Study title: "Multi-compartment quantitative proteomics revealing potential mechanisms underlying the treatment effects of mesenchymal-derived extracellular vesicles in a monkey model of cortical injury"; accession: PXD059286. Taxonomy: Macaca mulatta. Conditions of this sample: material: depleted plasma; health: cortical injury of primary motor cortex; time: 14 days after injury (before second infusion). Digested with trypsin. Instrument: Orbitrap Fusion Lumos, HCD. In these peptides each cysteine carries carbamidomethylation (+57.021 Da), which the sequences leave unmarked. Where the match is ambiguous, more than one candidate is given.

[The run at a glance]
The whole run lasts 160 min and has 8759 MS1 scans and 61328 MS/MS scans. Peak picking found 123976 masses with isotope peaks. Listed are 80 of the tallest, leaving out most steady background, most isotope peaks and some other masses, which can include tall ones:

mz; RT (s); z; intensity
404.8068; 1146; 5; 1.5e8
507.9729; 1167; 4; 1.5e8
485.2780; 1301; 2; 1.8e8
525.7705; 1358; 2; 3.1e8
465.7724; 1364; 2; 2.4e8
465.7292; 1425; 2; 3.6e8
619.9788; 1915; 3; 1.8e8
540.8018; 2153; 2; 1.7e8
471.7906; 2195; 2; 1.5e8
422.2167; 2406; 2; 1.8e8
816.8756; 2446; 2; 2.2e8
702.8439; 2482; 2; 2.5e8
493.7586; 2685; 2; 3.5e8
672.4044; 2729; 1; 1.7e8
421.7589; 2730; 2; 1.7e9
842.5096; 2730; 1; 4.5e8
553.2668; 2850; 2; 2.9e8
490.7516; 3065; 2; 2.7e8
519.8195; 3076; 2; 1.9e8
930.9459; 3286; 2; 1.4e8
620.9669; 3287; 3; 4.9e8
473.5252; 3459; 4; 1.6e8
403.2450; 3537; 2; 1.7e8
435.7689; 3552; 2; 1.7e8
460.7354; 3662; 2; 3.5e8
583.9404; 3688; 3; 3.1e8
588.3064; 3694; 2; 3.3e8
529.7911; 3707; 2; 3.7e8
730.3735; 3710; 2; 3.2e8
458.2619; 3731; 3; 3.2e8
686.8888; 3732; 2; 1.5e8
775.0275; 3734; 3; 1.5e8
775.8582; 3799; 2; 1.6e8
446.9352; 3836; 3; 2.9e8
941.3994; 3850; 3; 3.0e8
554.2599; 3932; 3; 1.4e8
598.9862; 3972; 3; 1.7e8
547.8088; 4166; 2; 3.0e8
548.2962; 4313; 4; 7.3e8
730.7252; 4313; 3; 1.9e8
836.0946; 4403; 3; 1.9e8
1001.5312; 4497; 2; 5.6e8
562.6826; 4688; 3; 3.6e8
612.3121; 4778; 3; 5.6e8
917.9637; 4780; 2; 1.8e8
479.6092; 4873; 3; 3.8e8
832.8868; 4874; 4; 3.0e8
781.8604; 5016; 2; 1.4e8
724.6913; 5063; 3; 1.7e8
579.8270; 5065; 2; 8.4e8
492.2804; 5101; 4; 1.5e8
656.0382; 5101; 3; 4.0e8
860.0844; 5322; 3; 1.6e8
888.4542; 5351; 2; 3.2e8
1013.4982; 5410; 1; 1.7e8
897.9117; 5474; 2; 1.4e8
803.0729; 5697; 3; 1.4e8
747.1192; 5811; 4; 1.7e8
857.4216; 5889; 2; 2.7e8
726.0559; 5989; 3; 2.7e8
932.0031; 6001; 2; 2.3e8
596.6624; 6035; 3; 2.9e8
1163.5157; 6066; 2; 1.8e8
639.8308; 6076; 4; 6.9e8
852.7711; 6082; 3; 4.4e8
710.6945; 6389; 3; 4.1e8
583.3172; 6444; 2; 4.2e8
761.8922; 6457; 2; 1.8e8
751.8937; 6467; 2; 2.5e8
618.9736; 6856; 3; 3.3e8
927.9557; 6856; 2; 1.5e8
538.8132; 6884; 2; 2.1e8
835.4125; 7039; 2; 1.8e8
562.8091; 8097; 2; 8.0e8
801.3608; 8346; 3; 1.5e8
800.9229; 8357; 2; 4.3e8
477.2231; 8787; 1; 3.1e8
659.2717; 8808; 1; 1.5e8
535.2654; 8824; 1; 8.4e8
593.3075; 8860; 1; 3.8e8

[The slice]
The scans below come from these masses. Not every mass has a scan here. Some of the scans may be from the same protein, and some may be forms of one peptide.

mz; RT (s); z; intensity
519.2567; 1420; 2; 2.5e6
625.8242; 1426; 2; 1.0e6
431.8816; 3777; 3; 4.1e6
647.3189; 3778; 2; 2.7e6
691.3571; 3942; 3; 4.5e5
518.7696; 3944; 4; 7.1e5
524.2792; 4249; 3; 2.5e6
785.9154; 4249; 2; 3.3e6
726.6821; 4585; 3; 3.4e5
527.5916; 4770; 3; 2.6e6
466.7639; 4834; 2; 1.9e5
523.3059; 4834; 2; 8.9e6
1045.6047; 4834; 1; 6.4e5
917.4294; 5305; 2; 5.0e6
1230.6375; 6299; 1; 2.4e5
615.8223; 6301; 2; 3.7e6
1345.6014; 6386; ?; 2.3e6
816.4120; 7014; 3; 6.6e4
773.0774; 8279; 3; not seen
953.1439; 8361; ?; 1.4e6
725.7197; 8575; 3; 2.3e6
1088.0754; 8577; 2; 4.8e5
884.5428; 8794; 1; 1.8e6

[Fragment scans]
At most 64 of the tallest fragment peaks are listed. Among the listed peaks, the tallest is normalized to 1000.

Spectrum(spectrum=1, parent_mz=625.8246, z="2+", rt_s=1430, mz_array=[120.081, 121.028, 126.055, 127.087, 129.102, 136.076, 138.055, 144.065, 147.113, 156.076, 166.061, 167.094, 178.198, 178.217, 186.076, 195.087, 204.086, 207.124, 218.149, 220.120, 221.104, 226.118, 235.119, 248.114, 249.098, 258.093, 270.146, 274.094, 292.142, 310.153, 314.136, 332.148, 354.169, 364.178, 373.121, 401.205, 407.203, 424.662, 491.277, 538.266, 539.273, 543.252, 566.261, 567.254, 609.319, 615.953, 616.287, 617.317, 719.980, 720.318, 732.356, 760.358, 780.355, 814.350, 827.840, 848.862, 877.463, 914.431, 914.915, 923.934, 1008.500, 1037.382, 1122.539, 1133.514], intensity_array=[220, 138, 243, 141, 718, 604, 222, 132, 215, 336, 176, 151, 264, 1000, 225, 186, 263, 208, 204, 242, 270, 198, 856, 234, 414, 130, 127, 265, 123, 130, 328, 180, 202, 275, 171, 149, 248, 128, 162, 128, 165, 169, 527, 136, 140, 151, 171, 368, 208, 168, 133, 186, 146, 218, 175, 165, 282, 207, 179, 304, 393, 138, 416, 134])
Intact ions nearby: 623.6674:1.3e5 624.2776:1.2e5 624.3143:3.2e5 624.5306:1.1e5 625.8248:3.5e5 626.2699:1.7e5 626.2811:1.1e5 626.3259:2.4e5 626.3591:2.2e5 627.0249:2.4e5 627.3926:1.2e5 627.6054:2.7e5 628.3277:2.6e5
Fragment annotation:
| m/z | ion |
|---|---|
| 147.11 | y1 |
| 218.15 | y2 |
| 491.28 | y5 |
| 877.46 | y9 |
| 1008.50 | y10 |
| 1122.54 | y11 |
| 760.36 | b7 |
| 129.10 | y1-H2O |
| 226.12 | b2-NH3 |
| 407.20 | b8-H2O²⁺ |
| 914.43 | b9-H2O |
| 617.32 | prec-NH3²⁺ |
Rank 1: KNMEASVATTAK [99%]

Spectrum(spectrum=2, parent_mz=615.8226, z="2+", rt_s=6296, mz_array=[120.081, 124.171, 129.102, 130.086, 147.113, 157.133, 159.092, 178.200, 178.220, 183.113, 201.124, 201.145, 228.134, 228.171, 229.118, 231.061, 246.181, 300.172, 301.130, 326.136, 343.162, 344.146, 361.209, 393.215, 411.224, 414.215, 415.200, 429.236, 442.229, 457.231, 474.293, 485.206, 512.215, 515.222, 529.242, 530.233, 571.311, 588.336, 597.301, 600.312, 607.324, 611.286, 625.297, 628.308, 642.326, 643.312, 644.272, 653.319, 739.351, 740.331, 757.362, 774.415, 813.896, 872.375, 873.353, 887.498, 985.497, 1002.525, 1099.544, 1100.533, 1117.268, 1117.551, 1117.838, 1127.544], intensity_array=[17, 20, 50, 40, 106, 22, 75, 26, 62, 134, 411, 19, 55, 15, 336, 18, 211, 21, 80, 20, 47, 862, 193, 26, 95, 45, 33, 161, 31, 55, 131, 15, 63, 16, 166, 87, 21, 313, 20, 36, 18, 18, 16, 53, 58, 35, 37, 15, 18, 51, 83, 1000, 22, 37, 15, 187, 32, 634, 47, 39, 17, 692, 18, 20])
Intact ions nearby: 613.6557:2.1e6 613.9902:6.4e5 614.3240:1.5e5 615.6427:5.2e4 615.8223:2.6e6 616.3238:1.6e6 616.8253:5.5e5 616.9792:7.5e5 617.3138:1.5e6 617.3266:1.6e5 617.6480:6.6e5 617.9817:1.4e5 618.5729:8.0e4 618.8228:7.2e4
Fragment annotation:
| m/z | ion |
|---|---|
| 147.11 | y1 |
| 246.18 | y2 |
| 361.21 | y3 |
| 474.29 | y4 |
| 588.34 | y5 |
| 774.42 | y6 |
| 887.50 | y7 |
| 1002.53 | y8 |
| 1117.55 | y9 |
| 229.12 | b2 |
| 344.15 | b3 |
| 457.23 | b4 |
| 643.31 | b5 |
| 129.10 | y1-H2O |
| 130.09 | y1-NH3 |
| 228.17 | y2-H2O |
| 571.31 | y5-NH3 |
| 985.50 | y8-NH3 |
| 1099.54 | y9-H2O |
| 1100.53 | y9-NH3 |
| 326.14 | b3-H2O |
| 625.30 | b5-H2O |
| 740.33 | b6-NH3 |
| 201.12 | a2 |
| 429.24 | a4 |
| 228.13 | int. NL |
| 231.06 | int. DD |
| 300.17 | int. IW |
| 301.13 | int. WN |
| 343.16 | int. NLD |
| 414.22 | int. IWN |
| 415.20 | int. DIW |
| 442.23 | int. NLDV |
| 529.24 | int. DIWN |
| 159.09 | immonium W |
Rank 1: IDDIWNLDVK [99%]

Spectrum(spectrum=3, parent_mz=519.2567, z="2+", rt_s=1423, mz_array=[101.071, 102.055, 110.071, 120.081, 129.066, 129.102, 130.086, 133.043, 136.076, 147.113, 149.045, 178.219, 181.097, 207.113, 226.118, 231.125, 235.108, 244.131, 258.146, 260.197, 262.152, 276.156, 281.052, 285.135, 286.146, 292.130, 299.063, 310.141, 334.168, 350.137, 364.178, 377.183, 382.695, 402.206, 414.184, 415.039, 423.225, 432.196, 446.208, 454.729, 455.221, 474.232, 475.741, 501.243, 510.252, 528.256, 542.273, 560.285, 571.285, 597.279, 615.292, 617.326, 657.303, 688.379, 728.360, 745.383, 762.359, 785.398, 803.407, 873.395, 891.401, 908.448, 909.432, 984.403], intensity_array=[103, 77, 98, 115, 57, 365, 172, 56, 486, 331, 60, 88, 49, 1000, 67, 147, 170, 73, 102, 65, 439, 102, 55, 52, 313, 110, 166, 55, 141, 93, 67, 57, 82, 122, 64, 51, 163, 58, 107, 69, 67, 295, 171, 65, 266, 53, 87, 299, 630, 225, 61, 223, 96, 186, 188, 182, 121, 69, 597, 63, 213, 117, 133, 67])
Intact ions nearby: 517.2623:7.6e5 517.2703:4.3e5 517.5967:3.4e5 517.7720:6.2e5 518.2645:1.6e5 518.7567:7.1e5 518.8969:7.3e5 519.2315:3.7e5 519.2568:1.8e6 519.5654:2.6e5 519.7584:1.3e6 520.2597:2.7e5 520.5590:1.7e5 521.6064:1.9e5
Fragment annotation:
| m/z | ion |
|---|---|
| 147.11 | y1 |
| 276.16 | y2 |
| 423.23 | y3 |
| 560.29 | y4 |
| 688.38 | y5 |
| 803.41 | y6 |
| 402.21 | y6²⁺ |
| 475.74 | y7²⁺ |
| 235.11 | b2 |
| 350.14 | b3 |
| 615.29 | b5 |
| 762.36 | b6 |
| 891.40 | b7 |
| 446.21 | b7²⁺ |
| 129.10 | y1-H2O |
| 130.09 | y1-NH3 |
| 258.15 | y2-H2O |
| 542.27 | y4-H2O |
| 785.40 | y6-H2O |
| 597.28 | b5-H2O |
| 873.40 | b7-H2O |
| 207.11 | a2 |
| 510.25 | prec-H2O²⁺ |
| 244.13 | int. DK |
| 285.14 | int. HF |
| 528.26 | int. FDKH |
| 102.06 | immonium E |
| 110.07 | immonium H |
| 120.08 | immonium F |
Rank 1: SFDKHFEK [99%]
Likely co-fragmented peptide: GAYQNNEIK (2+), giving b2 129.07, y2 260.20, b3 292.13, y5 617.33, y6 745.38, y7 908.45

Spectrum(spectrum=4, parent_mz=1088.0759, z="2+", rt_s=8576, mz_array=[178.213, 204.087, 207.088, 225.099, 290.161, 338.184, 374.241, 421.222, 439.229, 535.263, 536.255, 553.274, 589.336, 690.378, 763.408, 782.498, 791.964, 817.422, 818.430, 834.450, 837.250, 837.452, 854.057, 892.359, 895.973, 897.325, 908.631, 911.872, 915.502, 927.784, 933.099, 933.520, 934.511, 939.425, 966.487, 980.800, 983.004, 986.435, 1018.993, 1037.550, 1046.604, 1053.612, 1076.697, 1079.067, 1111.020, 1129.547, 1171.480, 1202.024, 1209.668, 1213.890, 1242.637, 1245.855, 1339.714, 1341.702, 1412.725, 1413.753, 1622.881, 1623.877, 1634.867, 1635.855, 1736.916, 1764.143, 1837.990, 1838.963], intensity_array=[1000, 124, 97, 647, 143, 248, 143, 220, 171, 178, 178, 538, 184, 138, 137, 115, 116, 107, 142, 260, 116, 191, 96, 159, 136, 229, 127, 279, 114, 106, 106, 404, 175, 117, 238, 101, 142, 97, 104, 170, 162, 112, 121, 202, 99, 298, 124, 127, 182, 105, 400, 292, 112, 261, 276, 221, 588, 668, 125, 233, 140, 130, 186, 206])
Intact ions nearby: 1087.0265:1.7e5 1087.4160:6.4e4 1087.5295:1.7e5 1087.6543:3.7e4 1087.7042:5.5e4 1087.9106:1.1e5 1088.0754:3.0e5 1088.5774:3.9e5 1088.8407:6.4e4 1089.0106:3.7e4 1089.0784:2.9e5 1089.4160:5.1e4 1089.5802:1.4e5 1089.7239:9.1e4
Fragment annotation:
| m/z | ion |
|---|---|
| 374.24 | y3 |
| 589.34 | y5 |
| 690.38 | y6 |
| 837.45 | y7 |
| 966.49 | y8 |
| 1129.55 | y9 |
| 1242.64 | y10 |
| 1341.70 | y11 |
| 1412.73 | y12 |
| 1622.88 | y14 |
| 1736.92 | y15 |
| 1837.99 | y16 |
| 225.10 | b2 |
| 338.18 | b3 |
| 439.23 | b4 |
| 553.27 | b5 |
| 763.41 | b7 |
| 834.45 | b8 |
| 933.52 | b9 |
| 1046.60 | b10 |
| 1209.67 | b11 |
| 207.09 | b2-H2O |
| 421.22 | b4-H2O |
| 535.26 | b5-H2O |
| 536.26 | b5-NH3 |
| 817.42 | b8-NH3 |
| 915.50 | b9-H2O |
| 1079.07 | prec-H2O²⁺ |
| 1623.88 | y14+i |
Rank 1: HSITNPLAVLYEFTSQNIK [99%]

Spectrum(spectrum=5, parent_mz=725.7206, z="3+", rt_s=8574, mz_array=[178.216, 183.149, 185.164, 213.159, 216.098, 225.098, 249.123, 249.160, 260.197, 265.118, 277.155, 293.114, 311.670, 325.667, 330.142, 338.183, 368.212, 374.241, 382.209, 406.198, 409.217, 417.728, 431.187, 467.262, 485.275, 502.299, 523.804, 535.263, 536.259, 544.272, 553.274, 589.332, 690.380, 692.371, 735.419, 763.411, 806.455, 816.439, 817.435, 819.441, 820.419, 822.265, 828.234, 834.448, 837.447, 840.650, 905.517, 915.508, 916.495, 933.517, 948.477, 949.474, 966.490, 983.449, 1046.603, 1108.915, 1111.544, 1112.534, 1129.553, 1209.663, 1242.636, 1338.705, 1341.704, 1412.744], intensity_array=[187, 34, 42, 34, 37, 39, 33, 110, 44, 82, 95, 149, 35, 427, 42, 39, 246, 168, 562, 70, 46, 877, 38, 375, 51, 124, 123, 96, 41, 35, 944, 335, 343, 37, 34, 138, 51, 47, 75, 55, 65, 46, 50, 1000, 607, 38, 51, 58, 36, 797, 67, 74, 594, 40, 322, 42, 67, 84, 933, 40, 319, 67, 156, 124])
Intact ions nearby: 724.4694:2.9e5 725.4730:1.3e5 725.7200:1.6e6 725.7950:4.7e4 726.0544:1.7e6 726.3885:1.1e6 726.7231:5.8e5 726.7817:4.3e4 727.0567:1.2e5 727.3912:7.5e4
The same neutral mass as scan 4, in a different charge state and at about the same time. Shared peaks include that scan's y5, y6, y7, y8, y9, y10, y11 and y12.
Fragment annotation:
| m/z | ion |
|---|---|
| 260.20 | y2 |
| 374.24 | y3 |
| 502.30 | y4 |
| 589.33 | y5 |
| 690.38 | y6 |
| 837.45 | y7 |
| 966.49 | y8 |
| 1129.55 | y9 |
| 1242.64 | y10 |
| 1341.70 | y11 |
| 1412.74 | y12 |
| 225.10 | b2 |
| 338.18 | b3 |
| 553.27 | b5 |
| 325.67 | b6²⁺ |
| 763.41 | b7 |
| 382.21 | b7²⁺ |
| 834.45 | b8 |
| 417.73 | b8²⁺ |
| 933.52 | b9 |
| 467.26 | b9²⁺ |
| 1046.60 | b10 |
| 523.80 | b10²⁺ |
| 1209.66 | b11 |
| 1338.71 | b12 |
| 485.28 | y4-NH3 |
| 819.44 | y7-H2O |
| 820.42 | y7-NH3 |
| 948.48 | y8-H2O |
| 1111.54 | y9-H2O |
| 1112.53 | y9-NH3 |
| 535.26 | b5-H2O |
| 816.44 | b8-H2O |
| 409.22 | b8-NH3²⁺ |
| 915.51 | b9-H2O |
| 916.50 | b9-NH3 |
| 735.42 | a7 |
| 806.46 | a8 |
| 905.52 | a9 |
| 185.16 | int. VL-CO |
| 213.16 | int. VL |
| 216.10 | int. TN |
| 249.12 | int. FT |
| 249.16 | int. LY-CO |
| 265.12 | int. YE-CO |
| 277.16 | int. LY |
| 293.11 | int. YE |
| 330.14 | int. SQN |
| 406.20 | int. LYE |
| 431.19 | int. TSQN |
| 949.47 | y8-H2O+i |
Rank 1: HSITNPLAVLYEFTSQNIK [99%]

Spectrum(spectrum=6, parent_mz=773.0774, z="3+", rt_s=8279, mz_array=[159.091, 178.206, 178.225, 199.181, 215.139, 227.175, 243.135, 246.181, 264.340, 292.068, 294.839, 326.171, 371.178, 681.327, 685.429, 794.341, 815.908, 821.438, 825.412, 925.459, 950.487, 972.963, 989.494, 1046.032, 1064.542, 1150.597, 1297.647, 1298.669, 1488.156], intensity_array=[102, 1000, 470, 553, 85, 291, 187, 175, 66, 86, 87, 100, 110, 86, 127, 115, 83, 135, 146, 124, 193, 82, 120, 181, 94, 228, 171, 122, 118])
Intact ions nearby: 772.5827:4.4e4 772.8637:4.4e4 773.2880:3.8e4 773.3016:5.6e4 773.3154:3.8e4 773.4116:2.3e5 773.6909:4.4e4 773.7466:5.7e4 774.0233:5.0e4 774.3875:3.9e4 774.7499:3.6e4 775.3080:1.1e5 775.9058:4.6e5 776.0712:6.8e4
Fragment annotation:
| m/z | ion |
|---|---|
| 246.18 | y2 |
| 821.44 | y8 |
| 950.49 | y9 |
| 1150.60 | y11 |
| 1297.65 | y12 |
| 989.49 | y18²⁺ |
| 1046.03 | y19²⁺ |
| 227.18 | b2 |
| 815.91 | y15-H2O²⁺ |
| 199.18 | a2 |
Rank 1: LILESLTSYFSIESSTKGDVK [90%]

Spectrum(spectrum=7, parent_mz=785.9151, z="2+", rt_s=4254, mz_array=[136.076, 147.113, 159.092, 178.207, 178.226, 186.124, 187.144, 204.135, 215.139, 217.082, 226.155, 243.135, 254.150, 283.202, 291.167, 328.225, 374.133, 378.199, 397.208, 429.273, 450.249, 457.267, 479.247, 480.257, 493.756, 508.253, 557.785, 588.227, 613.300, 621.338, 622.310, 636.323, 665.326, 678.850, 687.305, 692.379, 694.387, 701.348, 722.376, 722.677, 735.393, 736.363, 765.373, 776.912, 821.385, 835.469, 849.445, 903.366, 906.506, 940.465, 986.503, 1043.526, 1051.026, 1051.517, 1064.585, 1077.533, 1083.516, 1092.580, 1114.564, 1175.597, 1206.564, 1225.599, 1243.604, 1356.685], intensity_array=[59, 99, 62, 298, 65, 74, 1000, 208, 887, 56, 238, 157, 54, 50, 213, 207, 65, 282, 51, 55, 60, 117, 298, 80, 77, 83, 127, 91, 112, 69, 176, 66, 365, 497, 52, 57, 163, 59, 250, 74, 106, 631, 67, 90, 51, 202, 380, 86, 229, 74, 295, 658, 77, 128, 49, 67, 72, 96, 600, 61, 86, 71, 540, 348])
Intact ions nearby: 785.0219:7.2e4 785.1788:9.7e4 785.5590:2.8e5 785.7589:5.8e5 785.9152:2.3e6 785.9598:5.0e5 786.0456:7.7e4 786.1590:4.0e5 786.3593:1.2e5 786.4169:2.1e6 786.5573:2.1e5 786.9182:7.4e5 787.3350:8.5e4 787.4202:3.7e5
Fragment annotation:
| m/z | ion |
|---|---|
| 147.11 | y1 |
| 204.14 | y2 |
| 291.17 | y3 |
| 378.20 | y4 |
| 479.25 | y5 |
| 665.33 | y6 |
| 736.36 | y7 |
| 849.45 | y8 |
| 986.50 | y9 |
| 493.76 | y9²⁺ |
| 1043.53 | y10 |
| 1114.56 | y11 |
| 557.79 | y11²⁺ |
| 1243.60 | y12 |
| 622.31 | y12²⁺ |
| 1356.69 | y13 |
| 678.85 | y13²⁺ |
| 735.39 | y14²⁺ |
| 215.14 | b2 |
| 328.23 | b3 |
| 457.27 | b4 |
| 835.47 | b8 |
| 906.51 | b9 |
| 1092.58 | b10 |
| 186.12 | y2-H2O |
| 1225.60 | y12-H2O |
| 613.30 | y12-H2O²⁺ |
| 187.14 | a2 |
| 429.27 | a4 |
| 1064.59 | a10 |
| 776.91 | prec-H2O²⁺ |
| 243.14 | int. LE |
| 159.09 | immonium W |
Rank 1: TLLEAGHIAWTSSGK [99%]

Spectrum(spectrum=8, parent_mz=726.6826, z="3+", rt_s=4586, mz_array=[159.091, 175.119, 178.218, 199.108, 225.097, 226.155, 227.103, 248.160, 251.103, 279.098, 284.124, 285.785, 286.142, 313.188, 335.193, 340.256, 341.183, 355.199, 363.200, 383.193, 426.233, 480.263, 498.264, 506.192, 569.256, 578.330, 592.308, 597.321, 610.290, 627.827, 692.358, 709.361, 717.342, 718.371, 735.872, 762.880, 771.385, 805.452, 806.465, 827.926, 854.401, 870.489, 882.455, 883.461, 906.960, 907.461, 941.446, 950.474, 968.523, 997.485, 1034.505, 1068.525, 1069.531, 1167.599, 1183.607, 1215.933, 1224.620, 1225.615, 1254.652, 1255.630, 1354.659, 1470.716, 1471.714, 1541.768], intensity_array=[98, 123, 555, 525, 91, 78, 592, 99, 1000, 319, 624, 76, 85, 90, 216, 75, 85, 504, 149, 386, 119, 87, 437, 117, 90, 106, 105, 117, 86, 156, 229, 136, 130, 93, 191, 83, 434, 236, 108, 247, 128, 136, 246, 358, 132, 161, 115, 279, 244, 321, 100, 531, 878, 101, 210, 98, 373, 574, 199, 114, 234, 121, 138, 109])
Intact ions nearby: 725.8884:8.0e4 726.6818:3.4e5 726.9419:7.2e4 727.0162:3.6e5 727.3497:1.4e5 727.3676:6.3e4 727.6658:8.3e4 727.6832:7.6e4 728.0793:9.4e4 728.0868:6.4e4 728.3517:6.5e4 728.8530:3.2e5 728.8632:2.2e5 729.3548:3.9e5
Fragment annotation:
| m/z | ion |
|---|---|
| 175.12 | y1 |
| 363.20 | y3 |
| 578.33 | y5 |
| 692.36 | y6 |
| 805.45 | y7 |
| 968.52 | y8 |
| 1183.61 | y10 |
| 592.31 | y10²⁺ |
| 1254.65 | y11 |
| 627.83 | y11²⁺ |
| 1470.72 | y13 |
| 735.87 | y13²⁺ |
| 1541.77 | y14 |
| 771.39 | y14²⁺ |
| 827.93 | y15²⁺ |
| 906.96 | y17²⁺ |
| 950.47 | y18²⁺ |
| 279.10 | b2 |
| 762.88 | y14-NH3²⁺ |
| 506.19 | b5-H2O |
| 251.10 | a2 |
| 907.46 | y17²⁺+i |
| 1471.71 | y13+i |
Rank 1: DYSGTIASEANTYLNSKSTR [99%]

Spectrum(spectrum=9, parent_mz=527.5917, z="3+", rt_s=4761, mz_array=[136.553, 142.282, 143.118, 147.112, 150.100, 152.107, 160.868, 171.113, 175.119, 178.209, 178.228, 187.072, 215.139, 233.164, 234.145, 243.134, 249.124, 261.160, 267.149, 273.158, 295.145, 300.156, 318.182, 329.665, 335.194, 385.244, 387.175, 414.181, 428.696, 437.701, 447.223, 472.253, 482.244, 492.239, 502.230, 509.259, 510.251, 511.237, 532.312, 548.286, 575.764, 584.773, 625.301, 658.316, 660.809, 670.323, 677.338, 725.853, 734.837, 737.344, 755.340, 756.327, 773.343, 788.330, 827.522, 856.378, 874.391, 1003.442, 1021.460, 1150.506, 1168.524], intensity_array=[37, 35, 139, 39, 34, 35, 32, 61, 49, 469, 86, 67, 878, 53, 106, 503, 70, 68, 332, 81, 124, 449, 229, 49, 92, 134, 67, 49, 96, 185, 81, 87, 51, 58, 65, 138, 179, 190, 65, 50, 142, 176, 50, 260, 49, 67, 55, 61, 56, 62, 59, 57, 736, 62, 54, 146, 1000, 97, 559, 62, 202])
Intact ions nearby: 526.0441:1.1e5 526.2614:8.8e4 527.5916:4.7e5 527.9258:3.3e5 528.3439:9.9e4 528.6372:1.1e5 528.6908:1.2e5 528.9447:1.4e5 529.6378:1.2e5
Fragment annotation:
| m/z | ion |
|---|---|
| 147.11 | y1 |
| 234.15 | y2 |
| 335.19 | y3 |
| 472.25 | y4 |
| 658.32 | y6 |
| 329.67 | y6²⁺ |
| 773.34 | y7 |
| 387.18 | y7²⁺ |
| 874.39 | y8 |
| 437.70 | y8²⁺ |
| 1021.46 | y9 |
| 511.24 | y9²⁺ |
| 1168.52 | y10 |
| 584.77 | y10²⁺ |
| 243.13 | b2 |
| 300.16 | b3 |
| 755.34 | y7-H2O |
| 856.38 | y8-H2O |
| 428.70 | y8-H2O²⁺ |
| 1003.44 | y9-H2O |
| 502.23 | y9-H2O²⁺ |
| 575.76 | y10-H2O²⁺ |
| 660.81 | y12-H2O²⁺ |
| 215.14 | a2 |
| 143.12 | int. GL-CO |
| 171.11 | int. GL |
| 187.07 | int. EG |
| 233.16 | int. LF-CO |
| 249.12 | int. FT |
| 261.16 | int. LF |
| 267.15 | int. FF-CO |
| 295.15 | int. FF |
| 318.18 | int. GLF |
| 447.22 | int. EGLF |
Rank 1: LEGLFFTN(deam)GEHTSK [99%]

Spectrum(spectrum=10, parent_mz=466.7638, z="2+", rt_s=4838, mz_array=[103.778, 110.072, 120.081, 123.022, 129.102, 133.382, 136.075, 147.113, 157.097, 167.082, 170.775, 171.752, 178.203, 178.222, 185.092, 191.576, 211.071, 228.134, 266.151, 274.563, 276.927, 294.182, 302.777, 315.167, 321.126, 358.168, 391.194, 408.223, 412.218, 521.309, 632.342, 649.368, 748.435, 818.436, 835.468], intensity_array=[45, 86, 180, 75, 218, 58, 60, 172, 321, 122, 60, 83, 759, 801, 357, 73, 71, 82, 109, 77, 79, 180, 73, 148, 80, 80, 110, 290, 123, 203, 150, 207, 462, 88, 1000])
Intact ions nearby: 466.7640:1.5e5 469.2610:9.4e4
Fragment annotation:
| m/z | ion |
|---|---|
| 147.11 | y1 |
| 294.18 | y2 |
| 408.22 | y3 |
| 521.31 | y4 |
| 649.37 | y5 |
| 748.44 | y6 |
| 835.47 | y7 |
| 185.09 | b2 |
| 412.22 | b4 |
| 129.10 | y1-H2O |
| 391.19 | y3-NH3 |
| 632.34 | y5-NH3 |
| 818.44 | y7-NH3 |
| 167.08 | b2-H2O |
| 266.15 | b3-H2O |
| 157.10 | a2 |
| 228.13 | int. VQ |
| 315.17 | int. SVQ |
| 120.08 | immonium F |
Rank 1: PSVQINFK [99%]

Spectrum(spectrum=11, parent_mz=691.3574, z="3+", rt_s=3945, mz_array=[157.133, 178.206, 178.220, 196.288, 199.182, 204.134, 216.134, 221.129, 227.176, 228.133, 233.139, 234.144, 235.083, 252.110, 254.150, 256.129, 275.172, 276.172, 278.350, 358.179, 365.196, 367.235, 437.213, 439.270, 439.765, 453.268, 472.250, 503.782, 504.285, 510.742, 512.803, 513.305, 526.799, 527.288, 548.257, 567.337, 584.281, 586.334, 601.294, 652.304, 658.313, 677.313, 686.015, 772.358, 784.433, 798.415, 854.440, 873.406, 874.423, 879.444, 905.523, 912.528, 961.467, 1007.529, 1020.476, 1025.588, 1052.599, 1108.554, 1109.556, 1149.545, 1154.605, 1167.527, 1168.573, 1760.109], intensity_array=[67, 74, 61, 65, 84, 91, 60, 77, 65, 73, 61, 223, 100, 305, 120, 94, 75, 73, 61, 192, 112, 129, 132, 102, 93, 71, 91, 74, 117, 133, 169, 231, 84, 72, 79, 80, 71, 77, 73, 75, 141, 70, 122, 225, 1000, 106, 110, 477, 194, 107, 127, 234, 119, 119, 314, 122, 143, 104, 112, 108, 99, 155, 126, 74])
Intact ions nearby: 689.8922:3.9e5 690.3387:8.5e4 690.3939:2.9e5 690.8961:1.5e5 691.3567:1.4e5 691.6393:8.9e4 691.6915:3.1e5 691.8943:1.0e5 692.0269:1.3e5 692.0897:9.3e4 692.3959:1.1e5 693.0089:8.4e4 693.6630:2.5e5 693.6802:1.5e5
Against scan 9, the neutral mass is about 491.30 Da heavier. The peaks in common include scan 9's y2, y4 and y6.
Fragment annotation:
| m/z | ion |
|---|---|
| 234.14 | y2 |
| 472.25 | y4 |
| 601.29 | y5 |
| 658.31 | y6 |
| 772.36 | y7 |
| 873.41 | y8 |
| 437.21 | y8²⁺ |
| 1020.48 | y9 |
| 510.74 | y9²⁺ |
| 1167.53 | y10 |
| 584.28 | y10²⁺ |
| 854.44 | y15²⁺ |
| 252.11 | b2 |
| 365.20 | b3 |
| 905.52 | b8 |
| 453.27 | b8²⁺ |
| 1052.60 | b9 |
| 526.80 | b9²⁺ |
| 216.13 | y2-H2O |
| 1149.55 | y10-H2O |
| 235.08 | b2-NH3 |
Rank 1: NHLKLEGLFFTNGEHTSK [99%]

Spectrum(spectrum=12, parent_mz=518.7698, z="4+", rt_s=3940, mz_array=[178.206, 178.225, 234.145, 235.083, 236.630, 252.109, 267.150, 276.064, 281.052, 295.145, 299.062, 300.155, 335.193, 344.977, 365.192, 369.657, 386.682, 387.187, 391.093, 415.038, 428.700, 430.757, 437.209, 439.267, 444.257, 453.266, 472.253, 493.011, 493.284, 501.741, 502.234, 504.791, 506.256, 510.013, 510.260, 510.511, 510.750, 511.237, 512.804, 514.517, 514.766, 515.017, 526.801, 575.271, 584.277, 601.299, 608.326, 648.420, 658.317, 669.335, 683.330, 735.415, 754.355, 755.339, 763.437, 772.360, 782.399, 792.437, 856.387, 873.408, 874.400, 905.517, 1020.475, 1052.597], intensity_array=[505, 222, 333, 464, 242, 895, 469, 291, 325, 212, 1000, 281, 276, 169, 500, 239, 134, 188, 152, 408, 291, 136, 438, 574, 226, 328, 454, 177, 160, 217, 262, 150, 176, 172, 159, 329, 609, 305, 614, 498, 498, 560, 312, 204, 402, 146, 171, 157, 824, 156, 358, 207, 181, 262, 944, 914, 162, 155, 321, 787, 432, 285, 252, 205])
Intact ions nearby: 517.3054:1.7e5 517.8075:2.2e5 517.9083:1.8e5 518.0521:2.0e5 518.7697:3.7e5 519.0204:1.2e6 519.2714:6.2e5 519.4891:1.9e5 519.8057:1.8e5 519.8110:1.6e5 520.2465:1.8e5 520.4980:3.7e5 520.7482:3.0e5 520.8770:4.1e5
Same neutral mass as scan 11, in a different charge state and at about the same time. The peaks in common include scan 11's y5, y6, y7, y8, y8²⁺, y9, y9²⁺ and y10²⁺.
Fragment annotation:
| m/z | ion |
|---|---|
| 234.15 | y2 |
| 335.19 | y3 |
| 472.25 | y4 |
| 236.63 | y4²⁺ |
| 601.30 | y5 |
| 658.32 | y6 |
| 772.36 | y7 |
| 386.68 | y7²⁺ |
| 873.41 | y8 |
| 437.21 | y8²⁺ |
| 1020.48 | y9 |
| 510.75 | y9²⁺ |
| 584.28 | y10²⁺ |
| 669.34 | y12²⁺ |
| 252.11 | b2 |
| 365.19 | b3 |
| 493.28 | b4 |
| 735.42 | b6 |
| 792.44 | b7 |
| 905.52 | b8 |
| 453.27 | b8²⁺ |
| 1052.60 | b9 |
| 526.80 | b9²⁺ |
| 754.36 | y7-H2O |
| 755.34 | y7-NH3 |
| 856.39 | y8-NH3 |
| 428.70 | y8-NH3²⁺ |
| 501.74 | y9-H2O²⁺ |
| 502.23 | y9-NH3²⁺ |
| 575.27 | y10-H2O²⁺ |
| 235.08 | b2-NH3 |
| 444.26 | b8-H2O²⁺ |
| 514.52 | prec-NH3⁴⁺ |
| 267.15 | int. FF-CO |
| 295.15 | int. FF |
| 300.16 | int. LEG |
| 514.77 | prec-NH3⁴⁺+i |
| 515.02 | prec-NH3⁴⁺+2i |
Rank 1: NHLKLEGLFFTNGEHTSK [99%]

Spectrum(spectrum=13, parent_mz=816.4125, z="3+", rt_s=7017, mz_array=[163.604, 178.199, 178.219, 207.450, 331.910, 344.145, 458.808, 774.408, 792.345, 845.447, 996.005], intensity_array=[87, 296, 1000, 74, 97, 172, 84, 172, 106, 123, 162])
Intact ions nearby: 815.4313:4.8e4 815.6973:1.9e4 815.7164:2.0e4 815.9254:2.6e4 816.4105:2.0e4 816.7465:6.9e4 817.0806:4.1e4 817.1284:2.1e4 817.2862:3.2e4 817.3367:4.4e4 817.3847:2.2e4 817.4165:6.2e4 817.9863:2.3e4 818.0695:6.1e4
Fragment annotation:
| m/z | ion |
|---|---|
| 774.41 | y7 |
| 845.45 | y8 |
| 996.01 | y17²⁺ |
| 344.15 | b3 |
Rank 1: IDDIWNLDVKENFAGEATLQR [60%]

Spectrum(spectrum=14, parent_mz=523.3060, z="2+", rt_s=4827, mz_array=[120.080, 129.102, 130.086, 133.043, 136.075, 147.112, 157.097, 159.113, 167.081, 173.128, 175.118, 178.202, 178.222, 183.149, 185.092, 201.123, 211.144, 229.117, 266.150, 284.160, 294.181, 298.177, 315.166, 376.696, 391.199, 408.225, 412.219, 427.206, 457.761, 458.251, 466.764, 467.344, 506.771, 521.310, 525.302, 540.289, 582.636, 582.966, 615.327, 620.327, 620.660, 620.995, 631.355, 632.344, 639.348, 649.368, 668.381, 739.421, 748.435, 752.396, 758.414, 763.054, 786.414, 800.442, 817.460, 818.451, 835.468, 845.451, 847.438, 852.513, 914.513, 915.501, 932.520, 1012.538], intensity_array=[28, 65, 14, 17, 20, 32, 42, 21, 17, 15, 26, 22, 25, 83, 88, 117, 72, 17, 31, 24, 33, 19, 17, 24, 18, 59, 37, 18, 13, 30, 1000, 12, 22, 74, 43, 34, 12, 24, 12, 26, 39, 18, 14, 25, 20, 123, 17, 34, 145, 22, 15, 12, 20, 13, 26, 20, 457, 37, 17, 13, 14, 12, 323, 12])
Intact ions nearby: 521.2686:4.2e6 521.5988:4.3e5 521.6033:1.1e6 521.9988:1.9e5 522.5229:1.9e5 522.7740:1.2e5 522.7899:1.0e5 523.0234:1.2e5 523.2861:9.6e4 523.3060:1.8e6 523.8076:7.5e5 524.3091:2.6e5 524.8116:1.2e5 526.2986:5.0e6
Against scan 10, the neutral mass is about 113.08 Da heavier. The two peak together, so the shorter may have broken off the longer in the ion source. Shared peaks include scan 10's y1, y2, y3, y4, y5, y6 and y7. Moved by the same mass: scan 10's b2 to 298.18 (b3 here), b4 to 525.30 (b5 here).
Fragment annotation:
| m/z | ion |
|---|---|
| 147.11 | y1 |
| 294.18 | y2 |
| 408.23 | y3 |
| 521.31 | y4 |
| 649.37 | y5 |
| 748.44 | y6 |
| 835.47 | y7 |
| 932.52 | y8 |
| 466.76 | y8²⁺ |
| 211.14 | b2 |
| 298.18 | b3 |
| 525.30 | b5 |
| 129.10 | y1-H2O |
| 130.09 | y1-NH3 |
| 391.20 | y3-NH3 |
| 632.34 | y5-NH3 |
| 817.46 | y7-H2O |
| 914.51 | y8-H2O |
| 915.50 | y8-NH3 |
| 457.76 | y8-H2O²⁺ |
| 458.25 | y8-NH3²⁺ |
| 183.15 | a2 |
| 157.10 | int. PS-CO |
| 167.08 | int. PS-H2O |
| 185.09 | int. PS |
| 266.15 | int. PSV-H2O |
| 284.16 | int. PSV |
| 315.17 | int. SVQ |
| 412.22 | int. PSVQ |
| 639.35 | int. PSVQIN |
| 120.08 | immonium F |
Rank 1: IPSVQINFK [99%]

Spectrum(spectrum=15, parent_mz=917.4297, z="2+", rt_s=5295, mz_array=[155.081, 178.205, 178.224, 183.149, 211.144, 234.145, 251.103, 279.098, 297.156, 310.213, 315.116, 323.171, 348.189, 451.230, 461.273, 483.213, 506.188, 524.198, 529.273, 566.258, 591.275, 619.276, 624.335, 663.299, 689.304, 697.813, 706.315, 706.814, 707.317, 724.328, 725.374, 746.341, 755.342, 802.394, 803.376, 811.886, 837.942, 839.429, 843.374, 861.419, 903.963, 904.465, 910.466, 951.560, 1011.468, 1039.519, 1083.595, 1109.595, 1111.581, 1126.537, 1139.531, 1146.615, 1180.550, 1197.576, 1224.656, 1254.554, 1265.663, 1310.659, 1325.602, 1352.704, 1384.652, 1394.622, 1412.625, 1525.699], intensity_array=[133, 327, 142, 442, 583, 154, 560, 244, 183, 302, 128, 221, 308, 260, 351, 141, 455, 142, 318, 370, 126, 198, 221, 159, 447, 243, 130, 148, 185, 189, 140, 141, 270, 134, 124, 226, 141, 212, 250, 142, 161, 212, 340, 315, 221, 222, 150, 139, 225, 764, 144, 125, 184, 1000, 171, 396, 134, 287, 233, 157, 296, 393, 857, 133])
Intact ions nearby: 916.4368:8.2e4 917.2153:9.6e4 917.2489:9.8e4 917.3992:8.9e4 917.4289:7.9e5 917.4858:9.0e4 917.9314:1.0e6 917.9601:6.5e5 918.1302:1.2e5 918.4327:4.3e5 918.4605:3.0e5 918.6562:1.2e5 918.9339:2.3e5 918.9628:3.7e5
Relative to scan 8, the neutral mass is about 344.18 Da lighter. The peaks in common include that scan's b2. Moved by the same mass: that scan's y5 to 234.15 (y2 here), y7 to 461.27 (y4 here), y8 to 624.34 (y5 here), y10 to 839.43 (y7 here), y11 to 910.47 (y8 here).
Fragment annotation:
| m/z | ion |
|---|---|
| 234.15 | y2 |
| 348.19 | y3 |
| 461.27 | y4 |
| 624.34 | y5 |
| 839.43 | y7 |
| 910.47 | y8 |
| 1126.54 | y10 |
| 1197.58 | y11 |
| 1310.66 | y12 |
| 279.10 | b2 |
| 524.20 | b5 |
| 1180.55 | y11-NH3 |
| 506.19 | b5-H2O |
| 619.28 | b6-H2O |
| 251.10 | a2 |
Rank 1: DYSGTIASEANTYLNSK [99%]

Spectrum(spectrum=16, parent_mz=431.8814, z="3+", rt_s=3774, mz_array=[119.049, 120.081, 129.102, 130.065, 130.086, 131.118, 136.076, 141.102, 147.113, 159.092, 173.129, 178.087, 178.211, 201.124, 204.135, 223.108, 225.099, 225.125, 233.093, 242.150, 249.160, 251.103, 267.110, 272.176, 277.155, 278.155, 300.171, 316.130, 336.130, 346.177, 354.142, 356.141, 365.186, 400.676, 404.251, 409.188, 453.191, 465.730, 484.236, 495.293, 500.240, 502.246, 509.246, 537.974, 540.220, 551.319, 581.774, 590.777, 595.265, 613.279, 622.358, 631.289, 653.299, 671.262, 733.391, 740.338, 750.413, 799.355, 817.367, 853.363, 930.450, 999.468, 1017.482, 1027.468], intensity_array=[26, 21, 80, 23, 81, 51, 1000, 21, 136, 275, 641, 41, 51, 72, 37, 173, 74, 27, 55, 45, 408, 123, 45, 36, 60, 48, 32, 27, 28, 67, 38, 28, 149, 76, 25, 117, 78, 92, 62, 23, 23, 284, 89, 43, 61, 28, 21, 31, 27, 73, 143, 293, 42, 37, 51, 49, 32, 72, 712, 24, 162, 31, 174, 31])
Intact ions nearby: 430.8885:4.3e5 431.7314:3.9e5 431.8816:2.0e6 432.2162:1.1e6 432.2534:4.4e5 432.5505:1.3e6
Fragment annotation:
| m/z | ion |
|---|---|
| 147.11 | y1 |
| 278.16 | y2 |
| 365.19 | y3 |
| 502.25 | y4 |
| 631.29 | y5 |
| 817.37 | y6 |
| 409.19 | y6²⁺ |
| 930.45 | y7 |
| 465.73 | y7²⁺ |
| 1017.48 | y8 |
| 509.25 | y8²⁺ |
| 590.78 | y9²⁺ |
| 277.16 | b2 |
| 129.10 | y1-H2O |
| 130.09 | y1-NH3 |
| 484.24 | y4-H2O |
| 613.28 | y5-H2O |
| 799.36 | y6-H2O |
| 400.68 | y6-NH3²⁺ |
| 999.47 | y8-H2O |
| 500.24 | y8-H2O²⁺ |
| 581.77 | y9-H2O²⁺ |
| 346.18 | b3-H2O |
| 249.16 | a2 |
| 173.13 | int. SL-CO |
| 201.12 | int. SL |
| 223.11 | int. YS-CO |
| 225.10 | int. HS |
| 233.09 | int. YS-H2O |
| 251.10 | int. YS |
| 267.11 | int. EH |
| 272.18 | int. LW-CO |
| 300.17 | int. LW |
| 316.13 | int. WE |
| 336.13 | int. EHS-H2O |
| 354.14 | int. EHS |
| 356.14 | int. HSM |
| 453.19 | int. WEH |
| 540.22 | int. WEHS |
| 136.08 | immonium Y |
| 159.09 | immonium W |
Rank 1: IYSLWEHSMK [99%]
Likely co-fragmented peptide: LQAFSLGK (2+), giving y2 204.14, b2 242.15, y4 404.25, y5 551.32, y6 622.36, y7 750.41

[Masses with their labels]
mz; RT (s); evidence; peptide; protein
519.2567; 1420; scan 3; SFDKHFEK; APOB
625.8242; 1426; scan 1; KNMEASVATTAK; APOB
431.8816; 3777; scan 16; IYSLWEHSMK; APOB
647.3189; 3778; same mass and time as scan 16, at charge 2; IYSLWEHSMK; APOB
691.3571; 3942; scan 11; NHLKLEGLFFTNGEHTSK; APOB
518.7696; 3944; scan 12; NHLKLEGLFFTNGEHTSK; APOB
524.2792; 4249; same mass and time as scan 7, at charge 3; TLLEAGHIAWTSSGK; APOB
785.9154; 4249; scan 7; TLLEAGHIAWTSSGK; APOB
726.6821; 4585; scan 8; DYSGTIASEANTYLNSKSTR; APOB
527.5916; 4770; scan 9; LEGLFFTN(deam)GEHTSK; APOB
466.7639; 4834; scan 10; PSVQINFK; APOB
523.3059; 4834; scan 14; IPSVQINFK; APOB
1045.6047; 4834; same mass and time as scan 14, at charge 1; IPSVQINFK; APOB
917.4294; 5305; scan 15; DYSGTIASEANTYLNSK; APOB
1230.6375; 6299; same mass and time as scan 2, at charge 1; IDDIWNLDVK; APOB
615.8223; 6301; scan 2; IDDIWNLDVK; APOB
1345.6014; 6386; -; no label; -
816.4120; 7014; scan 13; IDDIWNLDVKENFAGEATLQR (uncertain); APOB, if the peptide is right
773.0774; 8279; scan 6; LILESLTSYFSIESSTKGDVK; APOB
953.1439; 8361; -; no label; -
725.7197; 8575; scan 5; HSITNPLAVLYEFTSQNIK; APOB
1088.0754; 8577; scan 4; HSITNPLAVLYEFTSQNIK; APOB
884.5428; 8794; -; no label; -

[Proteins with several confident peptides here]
- Scans 1, 2, 3, 4, 5, 6, 7, 8, 9, 10, 11, 12, 14, 15 and 16: 13 peptides of Apolipoprotein B-100 (APOB, F7CEU1). These scans cover residues 2622-2630, 2908-2922, 3180-3206, 3415-3426, 3477-3497, 3504-3523, 3534-3543 and 3555-3582 of its 4555 residues. Scan 13 may belong here too.